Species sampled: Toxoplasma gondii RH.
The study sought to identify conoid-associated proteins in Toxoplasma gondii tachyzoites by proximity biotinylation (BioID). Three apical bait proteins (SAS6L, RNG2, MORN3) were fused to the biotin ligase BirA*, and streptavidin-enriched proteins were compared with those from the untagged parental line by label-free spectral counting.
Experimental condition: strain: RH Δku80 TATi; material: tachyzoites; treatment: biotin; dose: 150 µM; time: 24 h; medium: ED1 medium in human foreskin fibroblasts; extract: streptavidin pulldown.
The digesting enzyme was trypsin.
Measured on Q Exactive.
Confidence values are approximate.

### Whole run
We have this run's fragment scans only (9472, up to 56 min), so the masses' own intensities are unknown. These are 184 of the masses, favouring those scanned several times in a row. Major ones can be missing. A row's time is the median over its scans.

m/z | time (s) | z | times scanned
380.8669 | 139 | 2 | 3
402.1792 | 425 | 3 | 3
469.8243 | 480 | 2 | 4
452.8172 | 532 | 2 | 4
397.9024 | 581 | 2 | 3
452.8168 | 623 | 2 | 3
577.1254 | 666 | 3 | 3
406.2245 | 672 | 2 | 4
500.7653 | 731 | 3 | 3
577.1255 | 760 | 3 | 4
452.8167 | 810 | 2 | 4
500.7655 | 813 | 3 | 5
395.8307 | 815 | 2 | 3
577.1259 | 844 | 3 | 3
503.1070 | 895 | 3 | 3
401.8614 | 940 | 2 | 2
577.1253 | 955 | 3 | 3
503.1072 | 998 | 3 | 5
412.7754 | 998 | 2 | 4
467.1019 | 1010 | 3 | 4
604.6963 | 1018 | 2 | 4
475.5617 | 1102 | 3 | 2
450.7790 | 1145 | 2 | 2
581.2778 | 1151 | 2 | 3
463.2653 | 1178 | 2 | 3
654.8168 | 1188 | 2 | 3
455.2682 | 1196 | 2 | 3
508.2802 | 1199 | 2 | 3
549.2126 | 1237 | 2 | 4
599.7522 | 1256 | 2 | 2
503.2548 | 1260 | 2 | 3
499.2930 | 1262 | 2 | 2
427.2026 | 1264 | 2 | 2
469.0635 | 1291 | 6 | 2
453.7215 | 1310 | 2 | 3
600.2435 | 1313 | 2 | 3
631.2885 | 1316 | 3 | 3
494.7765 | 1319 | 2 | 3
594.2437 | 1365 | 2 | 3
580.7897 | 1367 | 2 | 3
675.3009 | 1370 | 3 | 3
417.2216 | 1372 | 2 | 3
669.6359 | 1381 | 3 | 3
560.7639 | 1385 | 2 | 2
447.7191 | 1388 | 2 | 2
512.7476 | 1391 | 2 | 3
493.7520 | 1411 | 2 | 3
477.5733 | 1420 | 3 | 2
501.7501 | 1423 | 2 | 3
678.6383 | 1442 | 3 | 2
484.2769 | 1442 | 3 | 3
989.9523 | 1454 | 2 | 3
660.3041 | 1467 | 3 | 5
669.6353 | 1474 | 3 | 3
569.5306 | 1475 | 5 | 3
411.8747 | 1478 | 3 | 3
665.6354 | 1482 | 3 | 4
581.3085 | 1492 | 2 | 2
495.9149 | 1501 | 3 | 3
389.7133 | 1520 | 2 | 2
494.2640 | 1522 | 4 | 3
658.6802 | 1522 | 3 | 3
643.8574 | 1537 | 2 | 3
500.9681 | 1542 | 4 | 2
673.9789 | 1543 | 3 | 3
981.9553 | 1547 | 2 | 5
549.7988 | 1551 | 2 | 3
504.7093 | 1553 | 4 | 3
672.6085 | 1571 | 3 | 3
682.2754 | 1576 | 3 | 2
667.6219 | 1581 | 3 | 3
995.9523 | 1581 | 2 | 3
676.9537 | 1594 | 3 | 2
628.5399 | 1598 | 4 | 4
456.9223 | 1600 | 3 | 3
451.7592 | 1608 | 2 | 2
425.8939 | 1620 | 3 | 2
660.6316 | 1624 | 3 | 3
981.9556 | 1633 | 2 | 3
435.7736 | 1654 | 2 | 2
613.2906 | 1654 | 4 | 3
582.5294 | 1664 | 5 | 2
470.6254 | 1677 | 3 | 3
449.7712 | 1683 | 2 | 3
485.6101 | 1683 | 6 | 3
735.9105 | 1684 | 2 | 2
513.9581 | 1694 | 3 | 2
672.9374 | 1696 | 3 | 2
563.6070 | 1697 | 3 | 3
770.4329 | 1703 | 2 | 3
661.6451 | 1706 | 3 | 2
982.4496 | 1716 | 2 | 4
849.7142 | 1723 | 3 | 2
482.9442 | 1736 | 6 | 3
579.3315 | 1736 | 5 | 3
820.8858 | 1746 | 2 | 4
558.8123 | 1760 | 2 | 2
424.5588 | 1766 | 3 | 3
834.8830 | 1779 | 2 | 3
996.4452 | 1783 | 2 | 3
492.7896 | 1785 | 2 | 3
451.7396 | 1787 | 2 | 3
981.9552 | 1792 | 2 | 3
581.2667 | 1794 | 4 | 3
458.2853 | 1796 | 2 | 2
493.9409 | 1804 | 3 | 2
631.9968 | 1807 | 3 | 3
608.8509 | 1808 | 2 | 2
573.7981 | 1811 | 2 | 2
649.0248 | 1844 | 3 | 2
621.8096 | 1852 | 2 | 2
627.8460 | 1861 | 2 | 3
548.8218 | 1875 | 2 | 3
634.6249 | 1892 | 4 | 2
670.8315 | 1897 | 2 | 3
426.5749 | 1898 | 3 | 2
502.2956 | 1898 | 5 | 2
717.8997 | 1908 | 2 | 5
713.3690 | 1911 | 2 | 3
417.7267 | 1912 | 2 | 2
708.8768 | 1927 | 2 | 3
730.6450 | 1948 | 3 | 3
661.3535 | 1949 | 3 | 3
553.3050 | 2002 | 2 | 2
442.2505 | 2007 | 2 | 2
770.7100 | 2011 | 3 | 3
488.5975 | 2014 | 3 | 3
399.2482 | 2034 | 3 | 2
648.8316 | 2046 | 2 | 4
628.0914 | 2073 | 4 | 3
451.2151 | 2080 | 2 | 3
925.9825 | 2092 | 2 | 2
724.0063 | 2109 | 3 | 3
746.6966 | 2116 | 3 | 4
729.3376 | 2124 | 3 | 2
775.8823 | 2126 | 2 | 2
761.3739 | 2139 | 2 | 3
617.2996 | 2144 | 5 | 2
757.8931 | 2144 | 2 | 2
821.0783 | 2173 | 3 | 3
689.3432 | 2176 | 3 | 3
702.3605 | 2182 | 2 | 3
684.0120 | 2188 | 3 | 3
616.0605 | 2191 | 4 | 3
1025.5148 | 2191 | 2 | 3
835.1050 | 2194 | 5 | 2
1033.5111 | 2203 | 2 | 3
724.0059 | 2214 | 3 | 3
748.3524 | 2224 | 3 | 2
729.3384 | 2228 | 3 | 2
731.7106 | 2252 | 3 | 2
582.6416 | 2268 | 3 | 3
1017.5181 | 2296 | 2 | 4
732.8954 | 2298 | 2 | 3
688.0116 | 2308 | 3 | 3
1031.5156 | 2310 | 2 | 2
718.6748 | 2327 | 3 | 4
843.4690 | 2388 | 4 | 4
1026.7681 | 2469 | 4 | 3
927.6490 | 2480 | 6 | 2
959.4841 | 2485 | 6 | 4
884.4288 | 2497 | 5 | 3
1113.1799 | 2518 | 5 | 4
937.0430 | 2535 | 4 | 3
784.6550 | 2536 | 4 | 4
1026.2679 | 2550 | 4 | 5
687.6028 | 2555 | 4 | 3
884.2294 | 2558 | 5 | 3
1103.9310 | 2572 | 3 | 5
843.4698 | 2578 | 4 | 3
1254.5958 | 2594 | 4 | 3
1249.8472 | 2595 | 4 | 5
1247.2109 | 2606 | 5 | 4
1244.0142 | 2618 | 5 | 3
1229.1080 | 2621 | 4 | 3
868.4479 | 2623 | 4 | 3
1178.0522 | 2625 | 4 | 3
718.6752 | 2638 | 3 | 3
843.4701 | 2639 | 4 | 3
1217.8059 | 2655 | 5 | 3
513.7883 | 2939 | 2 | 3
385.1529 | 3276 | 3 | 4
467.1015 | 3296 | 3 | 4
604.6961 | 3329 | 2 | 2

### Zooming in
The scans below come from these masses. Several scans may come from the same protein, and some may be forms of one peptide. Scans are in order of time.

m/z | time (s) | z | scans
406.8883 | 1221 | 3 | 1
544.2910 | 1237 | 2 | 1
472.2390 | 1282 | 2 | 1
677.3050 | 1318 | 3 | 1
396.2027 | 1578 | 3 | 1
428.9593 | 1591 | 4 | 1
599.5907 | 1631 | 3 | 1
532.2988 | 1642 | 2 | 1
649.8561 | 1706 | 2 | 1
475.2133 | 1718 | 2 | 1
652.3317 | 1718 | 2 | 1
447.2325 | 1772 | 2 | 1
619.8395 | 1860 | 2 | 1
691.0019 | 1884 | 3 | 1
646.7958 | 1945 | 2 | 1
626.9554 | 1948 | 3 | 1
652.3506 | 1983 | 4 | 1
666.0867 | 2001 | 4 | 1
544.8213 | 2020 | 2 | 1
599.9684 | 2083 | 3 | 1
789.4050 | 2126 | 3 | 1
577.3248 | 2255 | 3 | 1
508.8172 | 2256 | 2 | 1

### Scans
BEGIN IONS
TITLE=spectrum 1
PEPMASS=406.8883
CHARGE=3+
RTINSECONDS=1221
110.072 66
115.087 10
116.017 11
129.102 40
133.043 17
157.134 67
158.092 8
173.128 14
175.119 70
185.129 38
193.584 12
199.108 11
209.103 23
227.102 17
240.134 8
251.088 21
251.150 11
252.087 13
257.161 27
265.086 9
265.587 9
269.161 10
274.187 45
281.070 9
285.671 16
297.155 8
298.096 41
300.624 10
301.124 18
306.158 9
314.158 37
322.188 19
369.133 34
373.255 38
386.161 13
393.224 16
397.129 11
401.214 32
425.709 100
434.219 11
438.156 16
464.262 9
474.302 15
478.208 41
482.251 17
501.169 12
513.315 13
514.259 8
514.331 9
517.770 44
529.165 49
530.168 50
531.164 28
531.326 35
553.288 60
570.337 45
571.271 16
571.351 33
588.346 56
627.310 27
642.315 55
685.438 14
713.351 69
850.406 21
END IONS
Possible peptides:
1. LAALHAAHQMR 0.99
From: Acetyl-coA carboxylase ACC2 (TGRH88_058840, A0A7J6JU05)
Fragment assignments:
y1	175.119
y2	306.158
y3	434.219
y4	571.271
y5	642.315
y6	713.351
y7	850.406
y7^2+	425.709
y8^2+	482.251
y9^2+	517.770
y10^2+	553.288
b2	185.129
b8^2+	393.224
y1-17	158.092
b10-17^2+	514.259
a2	157.134
parent-17^3+	401.214
int(HA)	209.103
int(LH)	251.150
int(ALH)	322.188
H immonium	110.072
Apparently also in the isolation window: C(cam)HAC(cam)VGGTVVR (3+, m/z 405.86): y2 274.187, b2 298.096, b3 369.133, y3 373.255, y4 474.302, b4 529.165, y5 531.326, y6 588.346

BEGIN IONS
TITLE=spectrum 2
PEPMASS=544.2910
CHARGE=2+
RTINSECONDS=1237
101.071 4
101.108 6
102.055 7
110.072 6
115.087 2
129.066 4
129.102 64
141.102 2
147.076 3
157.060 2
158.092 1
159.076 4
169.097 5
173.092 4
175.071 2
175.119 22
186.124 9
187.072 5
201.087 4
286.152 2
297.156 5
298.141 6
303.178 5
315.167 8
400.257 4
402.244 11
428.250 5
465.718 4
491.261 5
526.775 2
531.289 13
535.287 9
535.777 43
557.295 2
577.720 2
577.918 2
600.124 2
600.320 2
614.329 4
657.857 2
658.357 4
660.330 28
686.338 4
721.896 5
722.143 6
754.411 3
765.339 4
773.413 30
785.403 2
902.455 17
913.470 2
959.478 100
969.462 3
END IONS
Possible peptides:
1. KGELEEVQR 0.99
From: Acetyl-coA carboxylase ACC2 (TGRH88_058840, A0A7J6JU05)
Fragment assignments:
y1	175.119
y2	303.178
y3	402.244
y4	531.289
y5	660.330
y6	773.413
y7	902.455
y8	959.478
b2	186.124
b3	315.167
b4	428.250
b5	557.295
b6	686.338
b7	785.403
b8	913.470
y1-17	158.092
y2-17	286.152
b2-17	169.097
b3-18	297.156
b3-17	298.141
a1	101.108
a4	400.257
parent-18^2+	535.287
parent-17^2+	535.777
int(GE-28)	159.076
int(GE)	187.072
Q immonium	101.071
E immonium	102.055

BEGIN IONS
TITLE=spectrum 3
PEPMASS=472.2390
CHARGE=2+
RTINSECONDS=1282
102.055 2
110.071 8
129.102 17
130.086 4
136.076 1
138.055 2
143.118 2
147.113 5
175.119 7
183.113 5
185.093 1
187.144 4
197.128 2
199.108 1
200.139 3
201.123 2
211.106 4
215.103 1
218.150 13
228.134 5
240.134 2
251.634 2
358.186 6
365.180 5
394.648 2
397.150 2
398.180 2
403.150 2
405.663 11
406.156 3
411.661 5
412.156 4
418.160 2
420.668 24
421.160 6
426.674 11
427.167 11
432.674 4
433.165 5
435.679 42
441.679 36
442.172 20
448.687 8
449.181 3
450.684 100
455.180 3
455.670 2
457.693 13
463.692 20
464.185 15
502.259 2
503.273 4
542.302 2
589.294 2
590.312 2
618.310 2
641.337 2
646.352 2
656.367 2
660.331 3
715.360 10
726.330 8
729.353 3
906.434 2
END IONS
Possible peptides:
1. (pyro)-QLEKEDAK 0.40
2. none of these 0.60
From: Acetyl-coA carboxylase ACC2 (TGRH88_058840, A0A7J6JU05), if the peptide is right
Fragment assignments:
y1	147.113
y2	218.150
y5	590.312
b6	726.330
y1-18	129.102
y1-17	130.086
y2-18	200.139
y2-17	201.123
a2	197.128
E immonium	102.055

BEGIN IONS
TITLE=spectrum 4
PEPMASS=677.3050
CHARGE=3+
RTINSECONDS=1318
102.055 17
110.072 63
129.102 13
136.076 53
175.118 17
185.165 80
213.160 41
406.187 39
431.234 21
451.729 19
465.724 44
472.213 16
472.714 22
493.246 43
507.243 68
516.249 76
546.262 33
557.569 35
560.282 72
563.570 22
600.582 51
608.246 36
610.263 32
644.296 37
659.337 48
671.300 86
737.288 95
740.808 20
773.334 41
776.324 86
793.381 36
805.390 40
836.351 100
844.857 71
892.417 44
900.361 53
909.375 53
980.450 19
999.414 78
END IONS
Possible peptides:
1. LVEHAGADHTYVESDC(cam)AR 0.99
From: Coatomer subunit delta (BN1205_052190, A0A0F7UNZ6)
Fragment assignments:
y1	175.118
y3	406.187
y5	608.246
y6	737.288
y7	836.351
y8	999.414
y13^2+	740.808
y14^2+	776.324
y15^2+	844.857
y15^3+	563.570
y16^2+	909.375
b2	213.160
b8	793.381
b9^2+	465.724
b10^2+	516.249
y10-18^2+	610.263
y16-18^2+	900.361
b10-18^2+	507.243
a2	185.165
parent-18^3+	671.300
E immonium	102.055
H immonium	110.072
Y immonium	136.076

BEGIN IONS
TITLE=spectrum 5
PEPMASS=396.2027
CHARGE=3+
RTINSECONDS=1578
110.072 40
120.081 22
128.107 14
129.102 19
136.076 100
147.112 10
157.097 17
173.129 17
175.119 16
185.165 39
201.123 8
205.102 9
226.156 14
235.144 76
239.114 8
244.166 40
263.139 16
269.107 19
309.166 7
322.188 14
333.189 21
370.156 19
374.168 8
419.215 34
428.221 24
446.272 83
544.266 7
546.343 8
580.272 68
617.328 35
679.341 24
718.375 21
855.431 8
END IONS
Possible peptides:
1. VTMHTPEFPK 0.99
From: Acetyl-coA carboxylase ACC2 (TGRH88_058840, A0A7J6JU05)
Fragment assignments:
y1	147.112
y2	244.166
y5	617.328
y5^2+	309.166
y6	718.375
y7	855.431
y7^2+	428.221
y9^2+	544.266
b2	201.123
y1-18	129.102
y2-18	226.156
y7-18^2+	419.215
a2	173.129
int(TMH)	370.156
int(PEF)	374.168
H immonium	110.072
F immonium	120.081

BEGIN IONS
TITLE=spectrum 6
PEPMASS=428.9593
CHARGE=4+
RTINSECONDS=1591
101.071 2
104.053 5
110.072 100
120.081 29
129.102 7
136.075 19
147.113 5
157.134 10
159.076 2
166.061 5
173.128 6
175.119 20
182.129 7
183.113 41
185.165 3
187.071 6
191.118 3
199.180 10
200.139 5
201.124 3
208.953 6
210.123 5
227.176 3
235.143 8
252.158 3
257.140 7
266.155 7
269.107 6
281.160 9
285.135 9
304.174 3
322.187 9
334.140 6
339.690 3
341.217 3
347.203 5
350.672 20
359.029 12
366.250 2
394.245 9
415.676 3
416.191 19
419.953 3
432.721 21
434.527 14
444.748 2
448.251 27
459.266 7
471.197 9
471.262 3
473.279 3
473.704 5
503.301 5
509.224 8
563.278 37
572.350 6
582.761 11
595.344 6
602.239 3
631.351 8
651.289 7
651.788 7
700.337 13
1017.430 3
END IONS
Possible peptides:
1. QVAIHFADMHDTATR 0.99
From: Acetyl-coA carboxylase ACC2 (TGRH88_058840, A0A7J6JU05)
Fragment assignments:
y1	175.119
y3	347.203
y4	448.251
y5	563.278
y6	700.337
y6^2+	350.672
y7^2+	416.191
y8^2+	473.704
y9^2+	509.224
y10^2+	582.761
y11^2+	651.289
y11^3+	434.527
b2-18	210.123
b3-18	281.160
b4-18	394.245
b5-18^2+	266.155
b6-18^2+	339.690
b8-18^2+	432.721
a1	101.071
a2	200.139
int(AD-28)	159.076
int(AD)	187.071
int(HF-28)	257.140
int(MH)	269.107
int(HF)	285.135
int(AIH)	322.187
int(FAD)	334.140
int(HFAD)	471.197
M immonium	104.053
H immonium	110.072
F immonium	120.081
y11^2+ isotope	651.788

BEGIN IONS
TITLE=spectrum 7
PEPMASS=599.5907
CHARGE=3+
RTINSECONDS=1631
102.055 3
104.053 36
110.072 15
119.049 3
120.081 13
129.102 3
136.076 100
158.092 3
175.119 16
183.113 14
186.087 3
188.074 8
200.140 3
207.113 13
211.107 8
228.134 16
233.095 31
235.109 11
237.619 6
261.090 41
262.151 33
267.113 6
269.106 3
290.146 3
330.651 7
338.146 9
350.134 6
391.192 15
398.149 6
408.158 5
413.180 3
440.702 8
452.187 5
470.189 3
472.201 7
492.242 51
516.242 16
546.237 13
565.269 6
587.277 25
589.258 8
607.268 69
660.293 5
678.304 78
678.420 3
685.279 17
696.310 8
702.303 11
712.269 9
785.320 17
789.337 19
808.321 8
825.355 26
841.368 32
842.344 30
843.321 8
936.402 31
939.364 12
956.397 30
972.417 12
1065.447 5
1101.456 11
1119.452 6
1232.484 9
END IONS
Possible peptides:
1. LNAEHMEMYADTESR 0.99
From: Acetyl-coA carboxylase ACC2 (TGRH88_058840, A0A7J6JU05)
Fragment assignments:
y1	175.119
y2	262.151
y3	391.192
y4	492.242
y5	607.268
y6	678.304
y7	841.368
y8	972.417
y9	1101.456
y10	1232.484
y11^2+	685.279
y13^2+	785.320
y14^2+	842.344
b2	228.134
b5	565.269
b6	696.310
b7	825.355
b7^2+	413.180
b8	956.397
b9	1119.452
y1-17	158.092
y4-18^2+	237.619
y5-18	589.258
y6-18	660.293
y6-18^2+	330.651
b2-17	211.107
b7-17	808.321
b8-17	939.364
b8-17^2+	470.189
a2	200.140
int(NA)	186.087
int(YA-28)	207.113
int(ME-28)	233.095
int(YA)	235.109
int(ME)	261.090
int(HM)	269.106
int(AEH)	338.146
int(YAD)	350.134
int(EHM)	398.149
int(NAEH)	452.187
E immonium	102.055
M immonium	104.053
H immonium	110.072
Y immonium	136.076

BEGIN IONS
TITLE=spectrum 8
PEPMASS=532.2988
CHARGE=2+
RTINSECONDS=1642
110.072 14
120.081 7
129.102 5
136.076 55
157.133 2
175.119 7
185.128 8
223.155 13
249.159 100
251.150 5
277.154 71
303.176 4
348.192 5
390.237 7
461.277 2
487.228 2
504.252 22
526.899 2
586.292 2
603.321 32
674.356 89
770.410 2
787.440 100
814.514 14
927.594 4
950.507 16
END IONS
Possible peptides:
1. IYIAVNSGAR 0.99
From: Acetyl-coA carboxylase ACC2 (TGRH88_058840, A0A7J6JU05)
Fragment assignments:
y1	175.119
y3	303.176
y5	504.252
y6	603.321
y7	674.356
y8	787.440
y9	950.507
b2	277.154
b3	390.237
b4	461.277
y5-17	487.228
y6-17	586.292
y8-17	770.410
a2	249.159
int(IA-28)	157.133
int(IA)	185.128
int(YIA)	348.192
Y immonium	136.076

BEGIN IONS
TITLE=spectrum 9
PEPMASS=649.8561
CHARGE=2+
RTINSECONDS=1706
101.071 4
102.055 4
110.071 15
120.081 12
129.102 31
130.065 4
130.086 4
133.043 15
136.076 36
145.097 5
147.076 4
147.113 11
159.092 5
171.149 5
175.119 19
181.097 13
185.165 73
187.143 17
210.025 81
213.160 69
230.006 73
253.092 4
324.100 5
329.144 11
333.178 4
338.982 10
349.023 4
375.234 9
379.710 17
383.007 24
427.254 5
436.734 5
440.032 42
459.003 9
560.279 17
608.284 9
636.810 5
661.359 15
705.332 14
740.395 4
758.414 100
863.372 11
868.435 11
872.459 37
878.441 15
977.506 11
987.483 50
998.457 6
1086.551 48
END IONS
Possible peptides:
1. LVVDNPTGQSLR 0.99
From: Acetyl-coA carboxylase ACC2 (TGRH88_058840, A0A7J6JU05)
Fragment assignments:
y1	175.119
y3	375.234
y6	661.359
y7	758.414
y7^2+	379.710
y8	872.459
y8^2+	436.734
y9	987.483
y10	1086.551
b2	213.160
b4	427.254
a2	185.165
int(VDN)	329.144
Q immonium	101.071

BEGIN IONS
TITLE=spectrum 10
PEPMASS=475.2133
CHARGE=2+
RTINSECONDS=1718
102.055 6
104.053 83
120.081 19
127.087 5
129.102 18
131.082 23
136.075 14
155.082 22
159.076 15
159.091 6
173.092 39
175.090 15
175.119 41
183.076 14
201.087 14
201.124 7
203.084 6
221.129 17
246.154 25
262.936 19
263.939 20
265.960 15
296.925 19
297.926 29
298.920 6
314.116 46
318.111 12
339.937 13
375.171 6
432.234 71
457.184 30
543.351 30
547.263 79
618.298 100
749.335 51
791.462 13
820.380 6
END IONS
Possible peptides:
1. EAMADWAR 0.99
From: Acetyl-coA carboxylase ACC2 (TGRH88_058840, A0A7J6JU05)
Fragment assignments:
y1	175.119
y2	246.154
y3	432.234
y4	547.263
y5	618.298
y6	749.335
y6^2+	375.171
y7	820.380
b2	201.087
b2-18	183.076
b3-18	314.116
a1	102.055
a2	173.092
int(AM-28)	175.090
int(AM)	203.084
int(MAD)	318.111
M immonium	104.053
W immonium	159.091

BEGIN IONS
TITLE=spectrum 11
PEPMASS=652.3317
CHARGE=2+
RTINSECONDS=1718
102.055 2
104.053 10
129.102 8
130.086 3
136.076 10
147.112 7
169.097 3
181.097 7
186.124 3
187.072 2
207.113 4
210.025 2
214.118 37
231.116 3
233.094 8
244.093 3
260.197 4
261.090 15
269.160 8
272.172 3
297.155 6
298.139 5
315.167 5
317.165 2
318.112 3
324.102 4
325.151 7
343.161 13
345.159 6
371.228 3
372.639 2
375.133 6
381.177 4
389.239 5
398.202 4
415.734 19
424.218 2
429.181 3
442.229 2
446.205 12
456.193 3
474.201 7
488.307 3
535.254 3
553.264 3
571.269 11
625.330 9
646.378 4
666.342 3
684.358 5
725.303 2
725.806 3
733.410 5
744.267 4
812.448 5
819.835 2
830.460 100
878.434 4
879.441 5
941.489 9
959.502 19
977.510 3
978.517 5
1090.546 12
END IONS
Possible peptides:
1. GGVMEPSGTVEIK 0.99
From: Acetyl-coA carboxylase ACC2 (TGRH88_058840, A0A7J6JU05)
Fragment assignments:
y1	147.112
y2	260.197
y3	389.239
y4	488.307
y6	646.378
y7	733.410
y8	830.460
y8^2+	415.734
y9	959.502
y10	1090.546
b3	214.118
b4	345.159
b5	474.201
y1-18	129.102
y1-17	130.086
y3-18	371.228
y8-18	812.448
y9-18	941.489
b5-18	456.193
a3	186.124
a4	317.165
a5	446.205
int(VM)	231.116
int(ME-28)	233.094
int(ME)	261.090
int(PSGT)	343.161
int(PSGTV)	442.229
int(PSGTVE)	571.269
E immonium	102.055
M immonium	104.053

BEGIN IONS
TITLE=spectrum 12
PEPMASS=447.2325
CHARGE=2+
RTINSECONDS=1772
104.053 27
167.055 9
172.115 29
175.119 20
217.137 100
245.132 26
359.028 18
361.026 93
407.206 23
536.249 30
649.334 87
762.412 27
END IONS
Possible peptides:
1. MLIETMR 0.99
From: Acetyl-coA carboxylase ACC2 (TGRH88_058840, A0A7J6JU05)
Fragment assignments:
y1	175.119
y3	407.206
y4	536.249
y5	649.334
y6	762.412
b2	245.132
a2	217.137
M immonium	104.053

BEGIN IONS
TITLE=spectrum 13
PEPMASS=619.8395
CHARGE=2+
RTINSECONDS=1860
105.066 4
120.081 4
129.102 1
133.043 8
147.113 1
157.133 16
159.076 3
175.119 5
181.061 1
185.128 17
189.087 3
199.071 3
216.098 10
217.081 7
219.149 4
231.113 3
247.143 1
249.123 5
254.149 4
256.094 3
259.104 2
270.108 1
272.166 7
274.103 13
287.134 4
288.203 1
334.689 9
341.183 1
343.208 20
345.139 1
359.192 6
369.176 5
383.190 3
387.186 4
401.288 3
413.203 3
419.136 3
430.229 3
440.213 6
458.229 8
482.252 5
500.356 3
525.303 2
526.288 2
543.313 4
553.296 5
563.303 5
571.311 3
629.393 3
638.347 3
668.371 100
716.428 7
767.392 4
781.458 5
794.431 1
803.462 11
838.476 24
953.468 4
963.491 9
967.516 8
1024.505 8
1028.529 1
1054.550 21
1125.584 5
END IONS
Possible peptides:
1. LASEGLPIDAPR 0.99
From: Acetyl-coA carboxylase ACC2 (TGRH88_058840, A0A7J6JU05)
Fragment assignments:
y1	175.119
y2	272.166
y3	343.208
y6^2+	334.689
y8	838.476
y10	1054.550
y11	1125.584
y11^2+	563.303
b2	185.128
b5	458.229
b6	571.311
b7	668.371
b8	781.458
b10	967.516
b3-18	254.149
b4-18	383.190
b5-18	440.213
b6-18	553.296
a2	157.133
a5	430.229
a6	543.313
int(AS)	159.076
int(SE-28)	189.087
int(SE-18)	199.071
int(SE)	217.081
int(SEG-18)	256.094
int(SEG)	274.103
int(ASEG)	345.139
int(SEGL)	387.186

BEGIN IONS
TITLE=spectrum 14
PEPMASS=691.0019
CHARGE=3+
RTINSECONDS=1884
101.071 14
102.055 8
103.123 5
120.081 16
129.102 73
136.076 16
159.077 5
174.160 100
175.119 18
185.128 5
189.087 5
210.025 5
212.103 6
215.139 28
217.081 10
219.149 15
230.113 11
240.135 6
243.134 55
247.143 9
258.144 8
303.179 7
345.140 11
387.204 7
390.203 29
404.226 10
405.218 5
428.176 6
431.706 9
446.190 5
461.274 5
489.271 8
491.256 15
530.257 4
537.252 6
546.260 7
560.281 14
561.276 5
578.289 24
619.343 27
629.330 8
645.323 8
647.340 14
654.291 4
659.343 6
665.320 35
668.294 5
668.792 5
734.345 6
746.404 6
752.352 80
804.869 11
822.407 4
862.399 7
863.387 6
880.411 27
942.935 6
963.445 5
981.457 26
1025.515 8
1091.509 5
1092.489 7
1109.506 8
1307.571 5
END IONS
Possible peptides:
1. LEFVSAVSEQTQSSSSTQR 0.99
From: Acetyl-coA carboxylase ACC2 (TGRH88_058840, A0A7J6JU05)
Fragment assignments:
y1	175.119
y2	303.179
y3	404.226
y4	491.256
y5	578.289
y6	665.320
y7	752.352
y8	880.411
y9	981.457
b2	243.134
b3	390.203
b4	489.271
b6	647.340
b7	746.404
y5-18	560.281
y7-18	734.345
y8-18	862.399
y8-17	863.387
y8-18^2+	431.706
y9-18	963.445
y10-18	1091.509
y10-17	1092.489
y10-18^2+	546.260
y12-18	1307.571
y12-18^2+	654.291
b6-18	629.330
a2	215.139
a4	461.274
a6	619.343
int(SA)	159.077
int(ST)	189.087
int(QT-18)	212.103
int(SE)	217.081
int(FV-28)	219.149
int(QT)	230.113
int(VSA-18)	240.135
int(FV)	247.143
int(VSA)	258.144
int(SEQ)	345.140
int(SEQT)	446.190
Q immonium	101.071
E immonium	102.055
F immonium	120.081

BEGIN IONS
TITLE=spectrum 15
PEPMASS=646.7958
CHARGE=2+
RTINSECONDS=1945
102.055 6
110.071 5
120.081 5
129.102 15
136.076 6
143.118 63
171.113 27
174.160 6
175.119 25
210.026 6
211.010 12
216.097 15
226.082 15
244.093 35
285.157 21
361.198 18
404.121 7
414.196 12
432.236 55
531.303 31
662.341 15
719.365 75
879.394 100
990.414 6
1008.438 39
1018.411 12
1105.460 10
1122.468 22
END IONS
Possible peptides:
1. GLNEC(cam)GMVAWR 0.99
From: Acetyl-coA carboxylase ACC2 (TGRH88_058840, A0A7J6JU05)
Fragment assignments:
y1	175.119
y2	361.198
y3	432.236
y4	531.303
y5	662.341
y6	719.365
y7	879.394
y8	1008.438
b2	171.113
b3	285.157
b4	414.196
y9-17	1105.460
a2	143.118
int(NE-28)	216.097
int(NE-18)	226.082
int(NE)	244.093
int(NEC(cam))	404.121
E immonium	102.055

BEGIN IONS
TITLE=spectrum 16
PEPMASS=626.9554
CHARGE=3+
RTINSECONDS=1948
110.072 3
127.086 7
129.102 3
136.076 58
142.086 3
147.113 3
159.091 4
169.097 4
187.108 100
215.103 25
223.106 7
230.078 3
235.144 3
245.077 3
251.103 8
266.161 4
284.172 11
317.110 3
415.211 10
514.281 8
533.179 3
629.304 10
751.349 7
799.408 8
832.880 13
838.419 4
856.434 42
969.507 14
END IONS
Possible peptides:
1. DVYSSNDEIGGIDVMHK 0.99
From: Acetyl-coA carboxylase ACC2 (TGRH88_058840, A0A7J6JU05)
Fragment assignments:
y1	147.113
y2	284.172
y3	415.211
y4	514.281
y5	629.304
y7	799.408
y8	856.434
y9	969.507
y14^2+	751.349
y15^2+	832.880
b2	215.103
y1-18	129.102
y2-18	266.161
y8-18	838.419
a2	187.108
int(YS-28)	223.106
int(ND)	230.078
int(DE)	245.077
int(YS)	251.103
int(SND)	317.110
H immonium	110.072
Y immonium	136.076

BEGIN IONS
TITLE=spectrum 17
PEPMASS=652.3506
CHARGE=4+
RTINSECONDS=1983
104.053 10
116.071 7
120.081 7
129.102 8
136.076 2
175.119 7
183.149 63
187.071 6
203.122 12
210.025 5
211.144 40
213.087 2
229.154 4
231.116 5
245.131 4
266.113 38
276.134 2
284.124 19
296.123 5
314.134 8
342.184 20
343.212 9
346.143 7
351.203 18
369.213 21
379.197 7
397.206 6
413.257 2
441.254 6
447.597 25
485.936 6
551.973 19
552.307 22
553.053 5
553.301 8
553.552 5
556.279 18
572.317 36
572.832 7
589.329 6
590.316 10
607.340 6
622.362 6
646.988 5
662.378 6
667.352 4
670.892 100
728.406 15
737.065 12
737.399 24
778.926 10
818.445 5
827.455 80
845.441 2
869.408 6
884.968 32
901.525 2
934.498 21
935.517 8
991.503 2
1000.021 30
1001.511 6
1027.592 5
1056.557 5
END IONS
Possible peptides:
1. EGPLPIMVDPTDPVSRPVAYKPAR picked at isotope +1 0.99
From: Acetyl-coA carboxylase ACC2 (TGRH88_058840, A0A7J6JU05)
Fragment assignments:
y1	175.119
y3	343.212
y8	901.525
y10^2+	572.832
y11^2+	622.362
y12^2+	670.892
y12^3+	447.597
y13^2+	728.406
y13^3+	485.936
y14^2+	778.926
y15^2+	827.455
y15^3+	551.973
y16^2+	884.968
y16^3+	590.316
y17^2+	934.498
y18^2+	1000.021
y19^2+	1056.557
y20^3+	737.065
b2	187.071
b3	284.124
b4	397.206
b6	607.340
y12-17^2+	662.378
y15-18^2+	818.445
y18-17^2+	991.503
b3-18	266.113
b4-18	379.197
b6-18	589.329
a4	369.213
int(PL-28)	183.149
int(MV-28)	203.122
int(PL)	211.144
int(DP)	213.087
int(MV)	231.116
int(IM)	245.131
int(DPT-18)	296.123
int(DPT)	314.134
int(PIM)	342.184
int(MVD)	346.143
int(PIMV)	441.254
int(PIMVD)	556.279
M immonium	104.053
Y immonium	136.076
y15^3+ isotope	552.307
y20^3+ isotope	737.399

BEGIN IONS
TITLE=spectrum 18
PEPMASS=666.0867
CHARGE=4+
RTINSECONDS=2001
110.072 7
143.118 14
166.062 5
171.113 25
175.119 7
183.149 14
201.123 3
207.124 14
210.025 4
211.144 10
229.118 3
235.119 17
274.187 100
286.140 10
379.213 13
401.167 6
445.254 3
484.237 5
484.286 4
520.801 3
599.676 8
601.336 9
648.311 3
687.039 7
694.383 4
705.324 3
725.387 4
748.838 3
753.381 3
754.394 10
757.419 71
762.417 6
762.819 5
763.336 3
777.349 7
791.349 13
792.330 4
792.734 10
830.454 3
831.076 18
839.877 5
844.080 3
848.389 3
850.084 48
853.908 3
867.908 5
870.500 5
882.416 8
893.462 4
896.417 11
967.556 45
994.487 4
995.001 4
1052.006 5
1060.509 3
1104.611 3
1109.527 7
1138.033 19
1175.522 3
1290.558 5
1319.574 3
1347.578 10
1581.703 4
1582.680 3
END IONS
Possible peptides:
1. LGDDSDFDGRPVSVPHPLPSALDVR 0.99
From: Acetyl-coA carboxylase ACC2 (TGRH88_058840, A0A7J6JU05)
Fragment assignments:
y1	175.119
y2	274.187
y7	757.419
y7^2+	379.213
y8	870.500
y9	967.556
y9^2+	484.286
y10	1104.611
y11^2+	601.336
y13^2+	694.383
y17^3+	599.676
y19^3+	687.039
y20^3+	725.387
y21^3+	754.394
y22^3+	792.734
y23^3+	831.076
y24^3+	850.084
b2	171.113
b3	286.140
b4	401.167
b17^2+	896.417
a2	143.118
int(PL-28)	183.149
int(LD-28)	201.123
int(PH-28)	207.124
int(PL)	211.144
int(LD)	229.118
int(PH)	235.119
int(PHPL)	445.254
int(PSALD)	484.237
H immonium	110.072

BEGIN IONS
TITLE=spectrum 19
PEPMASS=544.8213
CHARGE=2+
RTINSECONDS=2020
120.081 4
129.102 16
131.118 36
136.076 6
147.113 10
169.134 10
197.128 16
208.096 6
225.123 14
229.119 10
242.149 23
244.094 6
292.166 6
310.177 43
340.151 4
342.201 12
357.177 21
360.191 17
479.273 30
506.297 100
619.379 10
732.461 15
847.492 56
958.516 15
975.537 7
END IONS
Possible peptides:
1. IQDLLPVYK 0.99
From: Acetyl-coA carboxylase ACC2 (TGRH88_058840, A0A7J6JU05)
Fragment assignments:
y1	147.113
y2	310.177
y4	506.297
y5	619.379
y6	732.461
y7	847.492
b2	242.149
b3	357.177
y1-18	129.102
y2-18	292.166
y8-17	958.516
y8-18^2+	479.273
b2-17	225.123
b3-17	340.151
int(PV-28)	169.134
int(PV)	197.128
int(DL)	229.119
int(QD)	244.094
int(DLL)	342.201
int(PVY)	360.191
Y immonium	136.076

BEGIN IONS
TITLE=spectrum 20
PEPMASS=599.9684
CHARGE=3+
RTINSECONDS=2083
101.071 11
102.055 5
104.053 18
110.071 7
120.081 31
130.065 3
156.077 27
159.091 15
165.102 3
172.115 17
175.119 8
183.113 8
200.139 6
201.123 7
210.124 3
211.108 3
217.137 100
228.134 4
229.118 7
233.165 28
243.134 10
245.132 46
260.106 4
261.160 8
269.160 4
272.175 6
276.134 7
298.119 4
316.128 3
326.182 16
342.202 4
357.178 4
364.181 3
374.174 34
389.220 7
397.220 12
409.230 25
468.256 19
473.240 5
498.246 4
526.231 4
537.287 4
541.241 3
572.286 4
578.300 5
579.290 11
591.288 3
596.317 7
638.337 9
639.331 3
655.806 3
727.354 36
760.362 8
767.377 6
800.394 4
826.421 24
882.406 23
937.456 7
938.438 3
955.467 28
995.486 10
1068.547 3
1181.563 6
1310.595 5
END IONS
Possible peptides:
1. LFQVEWIDETQPHR 0.99
From: Acetyl-coA carboxylase ACC2 (TGRH88_058840, A0A7J6JU05)
Fragment assignments:
y1	175.119
y3	409.230
y4	537.287
y5	638.337
y6	767.377
y7	882.406
y8	995.486
y8^2+	498.246
y9	1181.563
y9^2+	591.288
y10	1310.595
y10^2+	655.806
b2	261.160
b3	389.220
y12-18^2+	760.362
a2	233.165
int(QVE)	357.178
Q immonium	101.071
E immonium	102.055
H immonium	110.071
F immonium	120.081
W immonium	159.091

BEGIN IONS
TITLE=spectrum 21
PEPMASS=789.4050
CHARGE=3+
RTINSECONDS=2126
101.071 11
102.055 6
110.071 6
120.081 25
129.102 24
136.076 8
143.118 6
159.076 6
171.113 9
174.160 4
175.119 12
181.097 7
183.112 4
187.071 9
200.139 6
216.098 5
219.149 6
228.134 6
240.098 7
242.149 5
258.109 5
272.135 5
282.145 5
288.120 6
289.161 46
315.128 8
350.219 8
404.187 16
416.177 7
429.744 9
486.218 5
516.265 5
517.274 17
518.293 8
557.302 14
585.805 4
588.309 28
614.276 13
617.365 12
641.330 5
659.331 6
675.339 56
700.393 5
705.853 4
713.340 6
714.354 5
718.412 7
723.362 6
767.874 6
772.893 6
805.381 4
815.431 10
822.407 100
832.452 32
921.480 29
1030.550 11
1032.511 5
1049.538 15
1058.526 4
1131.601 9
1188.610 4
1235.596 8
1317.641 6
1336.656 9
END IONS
Possible peptides:
1. KFLEVTNPTTGEQVFSALDNR 0.99
From: Acetyl-coA carboxylase ACC2 (TGRH88_058840, A0A7J6JU05)
Fragment assignments:
y1	175.119
y2	289.161
y3	404.187
y4	517.274
y5	588.309
y6	675.339
y7	822.407
y8	921.480
y9	1049.538
y11	1235.596
y12	1336.656
y14^2+	767.874
b4	518.293
b5	617.365
b6	718.412
b7	832.452
b9	1030.550
b10	1131.601
b11	1188.610
b12^2+	659.331
b13^2+	723.362
b14^2+	772.893
y2-17	272.135
y7-17	805.381
y9-17	1032.511
y9-18^2+	516.265
b6-18	700.393
b7-17	815.431
b10-18^2+	557.302
b11-18^2+	585.805
b13-18^2+	714.354
int(TG)	159.076
int(GE)	187.071
int(QV-28)	200.139
int(TN)	216.098
int(QV)	228.134
int(EQ-18)	240.098
int(EQ)	258.109
int(TGE)	288.120
int(GEQ)	315.128
int(TGEQ)	416.177
int(PTTGE)	486.218
int(PTTGEQ)	614.276
Q immonium	101.071
E immonium	102.055
F immonium	120.081

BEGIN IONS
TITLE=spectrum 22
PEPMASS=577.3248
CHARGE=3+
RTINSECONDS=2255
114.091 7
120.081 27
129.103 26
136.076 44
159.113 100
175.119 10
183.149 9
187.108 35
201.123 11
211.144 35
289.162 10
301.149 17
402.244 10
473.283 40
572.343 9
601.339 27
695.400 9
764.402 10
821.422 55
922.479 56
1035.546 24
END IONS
Possible peptides:
1. SVNAPLLLTGYQALNR 0.99
From: Acetyl-coA carboxylase ACC2 (TGRH88_058840, A0A7J6JU05)
Fragment assignments:
y1	175.119
y2	289.162
y3	402.244
y4	473.283
y5	601.339
y6	764.402
y7	821.422
y8	922.479
y9	1035.546
b2	187.108
b3	301.149
b7	695.400
a2	159.113
int(PL-28)	183.149
int(PL)	211.144
Y immonium	136.076

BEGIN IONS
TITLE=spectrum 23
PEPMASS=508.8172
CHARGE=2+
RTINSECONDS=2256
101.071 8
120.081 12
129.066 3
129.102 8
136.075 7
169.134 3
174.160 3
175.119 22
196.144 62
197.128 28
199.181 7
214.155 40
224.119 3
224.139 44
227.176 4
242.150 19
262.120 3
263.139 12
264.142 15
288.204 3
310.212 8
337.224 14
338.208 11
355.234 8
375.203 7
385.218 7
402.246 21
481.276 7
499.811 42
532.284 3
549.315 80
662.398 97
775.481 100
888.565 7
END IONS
Possible peptides:
1. QLILFNLR 0.99
From: Acetyl-coA carboxylase ACC2 (TGRH88_058840, A0A7J6JU05)
Fragment assignments:
y1	175.119
y2	288.204
y3	402.246
y4	549.315
y5	662.398
y6	775.481
y7	888.565
b2	242.150
b3	355.234
y3-17	385.218
y4-17	532.284
b2-18	224.139
b3-18	337.224
b3-17	338.208
a1	101.071
a2	214.155
parent-18^2+	499.811
int(LI-28)	199.181
int(LI)	227.176
int(FN)	262.120
int(LFN)	375.203
F immonium	120.081

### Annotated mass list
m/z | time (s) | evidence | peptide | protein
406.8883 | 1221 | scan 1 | LAALHAAHQMR | Acetyl-coA carboxylase ACC2 (A0A7J6JU05)
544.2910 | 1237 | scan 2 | KGELEEVQR | Acetyl-coA carboxylase ACC2 (A0A7J6JU05)
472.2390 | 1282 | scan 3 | (pyro)-QLEKEDAK (only a guess) | Acetyl-coA carboxylase ACC2 (A0A7J6JU05), if the peptide is right
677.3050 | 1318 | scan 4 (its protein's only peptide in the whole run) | LVEHAGADHTYVESDC(cam)AR | Coatomer subunit delta (A0A0F7UNZ6) (rests on one peptide)
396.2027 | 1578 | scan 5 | VTMHTPEFPK | Acetyl-coA carboxylase ACC2 (A0A7J6JU05)
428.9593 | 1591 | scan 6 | QVAIHFADMHDTATR | Acetyl-coA carboxylase ACC2 (A0A7J6JU05)
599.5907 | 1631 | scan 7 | LNAEHMEMYADTESR | Acetyl-coA carboxylase ACC2 (A0A7J6JU05)
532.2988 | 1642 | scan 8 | IYIAVNSGAR | Acetyl-coA carboxylase ACC2 (A0A7J6JU05)
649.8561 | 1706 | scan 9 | LVVDNPTGQSLR | Acetyl-coA carboxylase ACC2 (A0A7J6JU05)
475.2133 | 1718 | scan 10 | EAMADWAR | Acetyl-coA carboxylase ACC2 (A0A7J6JU05)
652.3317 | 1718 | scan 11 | GGVMEPSGTVEIK | Acetyl-coA carboxylase ACC2 (A0A7J6JU05)
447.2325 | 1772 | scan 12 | MLIETMR | Acetyl-coA carboxylase ACC2 (A0A7J6JU05)
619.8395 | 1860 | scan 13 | LASEGLPIDAPR | Acetyl-coA carboxylase ACC2 (A0A7J6JU05)
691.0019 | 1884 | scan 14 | LEFVSAVSEQTQSSSSTQR | Acetyl-coA carboxylase ACC2 (A0A7J6JU05)
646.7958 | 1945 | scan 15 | GLNEC(cam)GMVAWR | Acetyl-coA carboxylase ACC2 (A0A7J6JU05)
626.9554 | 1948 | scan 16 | DVYSSNDEIGGIDVMHK | Acetyl-coA carboxylase ACC2 (A0A7J6JU05)
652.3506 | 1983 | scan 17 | EGPLPIMVDPTDPVSRPVAYKPAR picked at isotope +1 | Acetyl-coA carboxylase ACC2 (A0A7J6JU05)
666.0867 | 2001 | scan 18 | LGDDSDFDGRPVSVPHPLPSALDVR | Acetyl-coA carboxylase ACC2 (A0A7J6JU05)
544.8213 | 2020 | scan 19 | IQDLLPVYK | Acetyl-coA carboxylase ACC2 (A0A7J6JU05)
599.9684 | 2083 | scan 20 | LFQVEWIDETQPHR | Acetyl-coA carboxylase ACC2 (A0A7J6JU05)
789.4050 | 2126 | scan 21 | KFLEVTNPTTGEQVFSALDNR | Acetyl-coA carboxylase ACC2 (A0A7J6JU05)
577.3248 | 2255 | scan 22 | SVNAPLLLTGYQALNR | Acetyl-coA carboxylase ACC2 (A0A7J6JU05)
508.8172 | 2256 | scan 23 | QLILFNLR | Acetyl-coA carboxylase ACC2 (A0A7J6JU05)

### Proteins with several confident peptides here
- Scans 1, 2, 5, 6, 7, 8, 9, 10, 11, 12, 13, 14, 15, 16, 17, 18, 19, 20, 21, 22 and 23: 21 peptides of Acetyl-coA carboxylase ACC2 (TGRH88_058840, A0A7J6JU05). These scans cover residues 2487-2498, 2501-2521, 2563-2587, 2669-2677, 2680-2700, 2741-2750, 2760-2773, 2870-2885, 2890-2906, 2936-2959, 2990-2997, 3128-3155, 3160-3166, 3182-3193, 3205-3228, 3255-3262, 3313-3323 and 3351-3369 of its 3400 residues. Scan 3 may belong here too.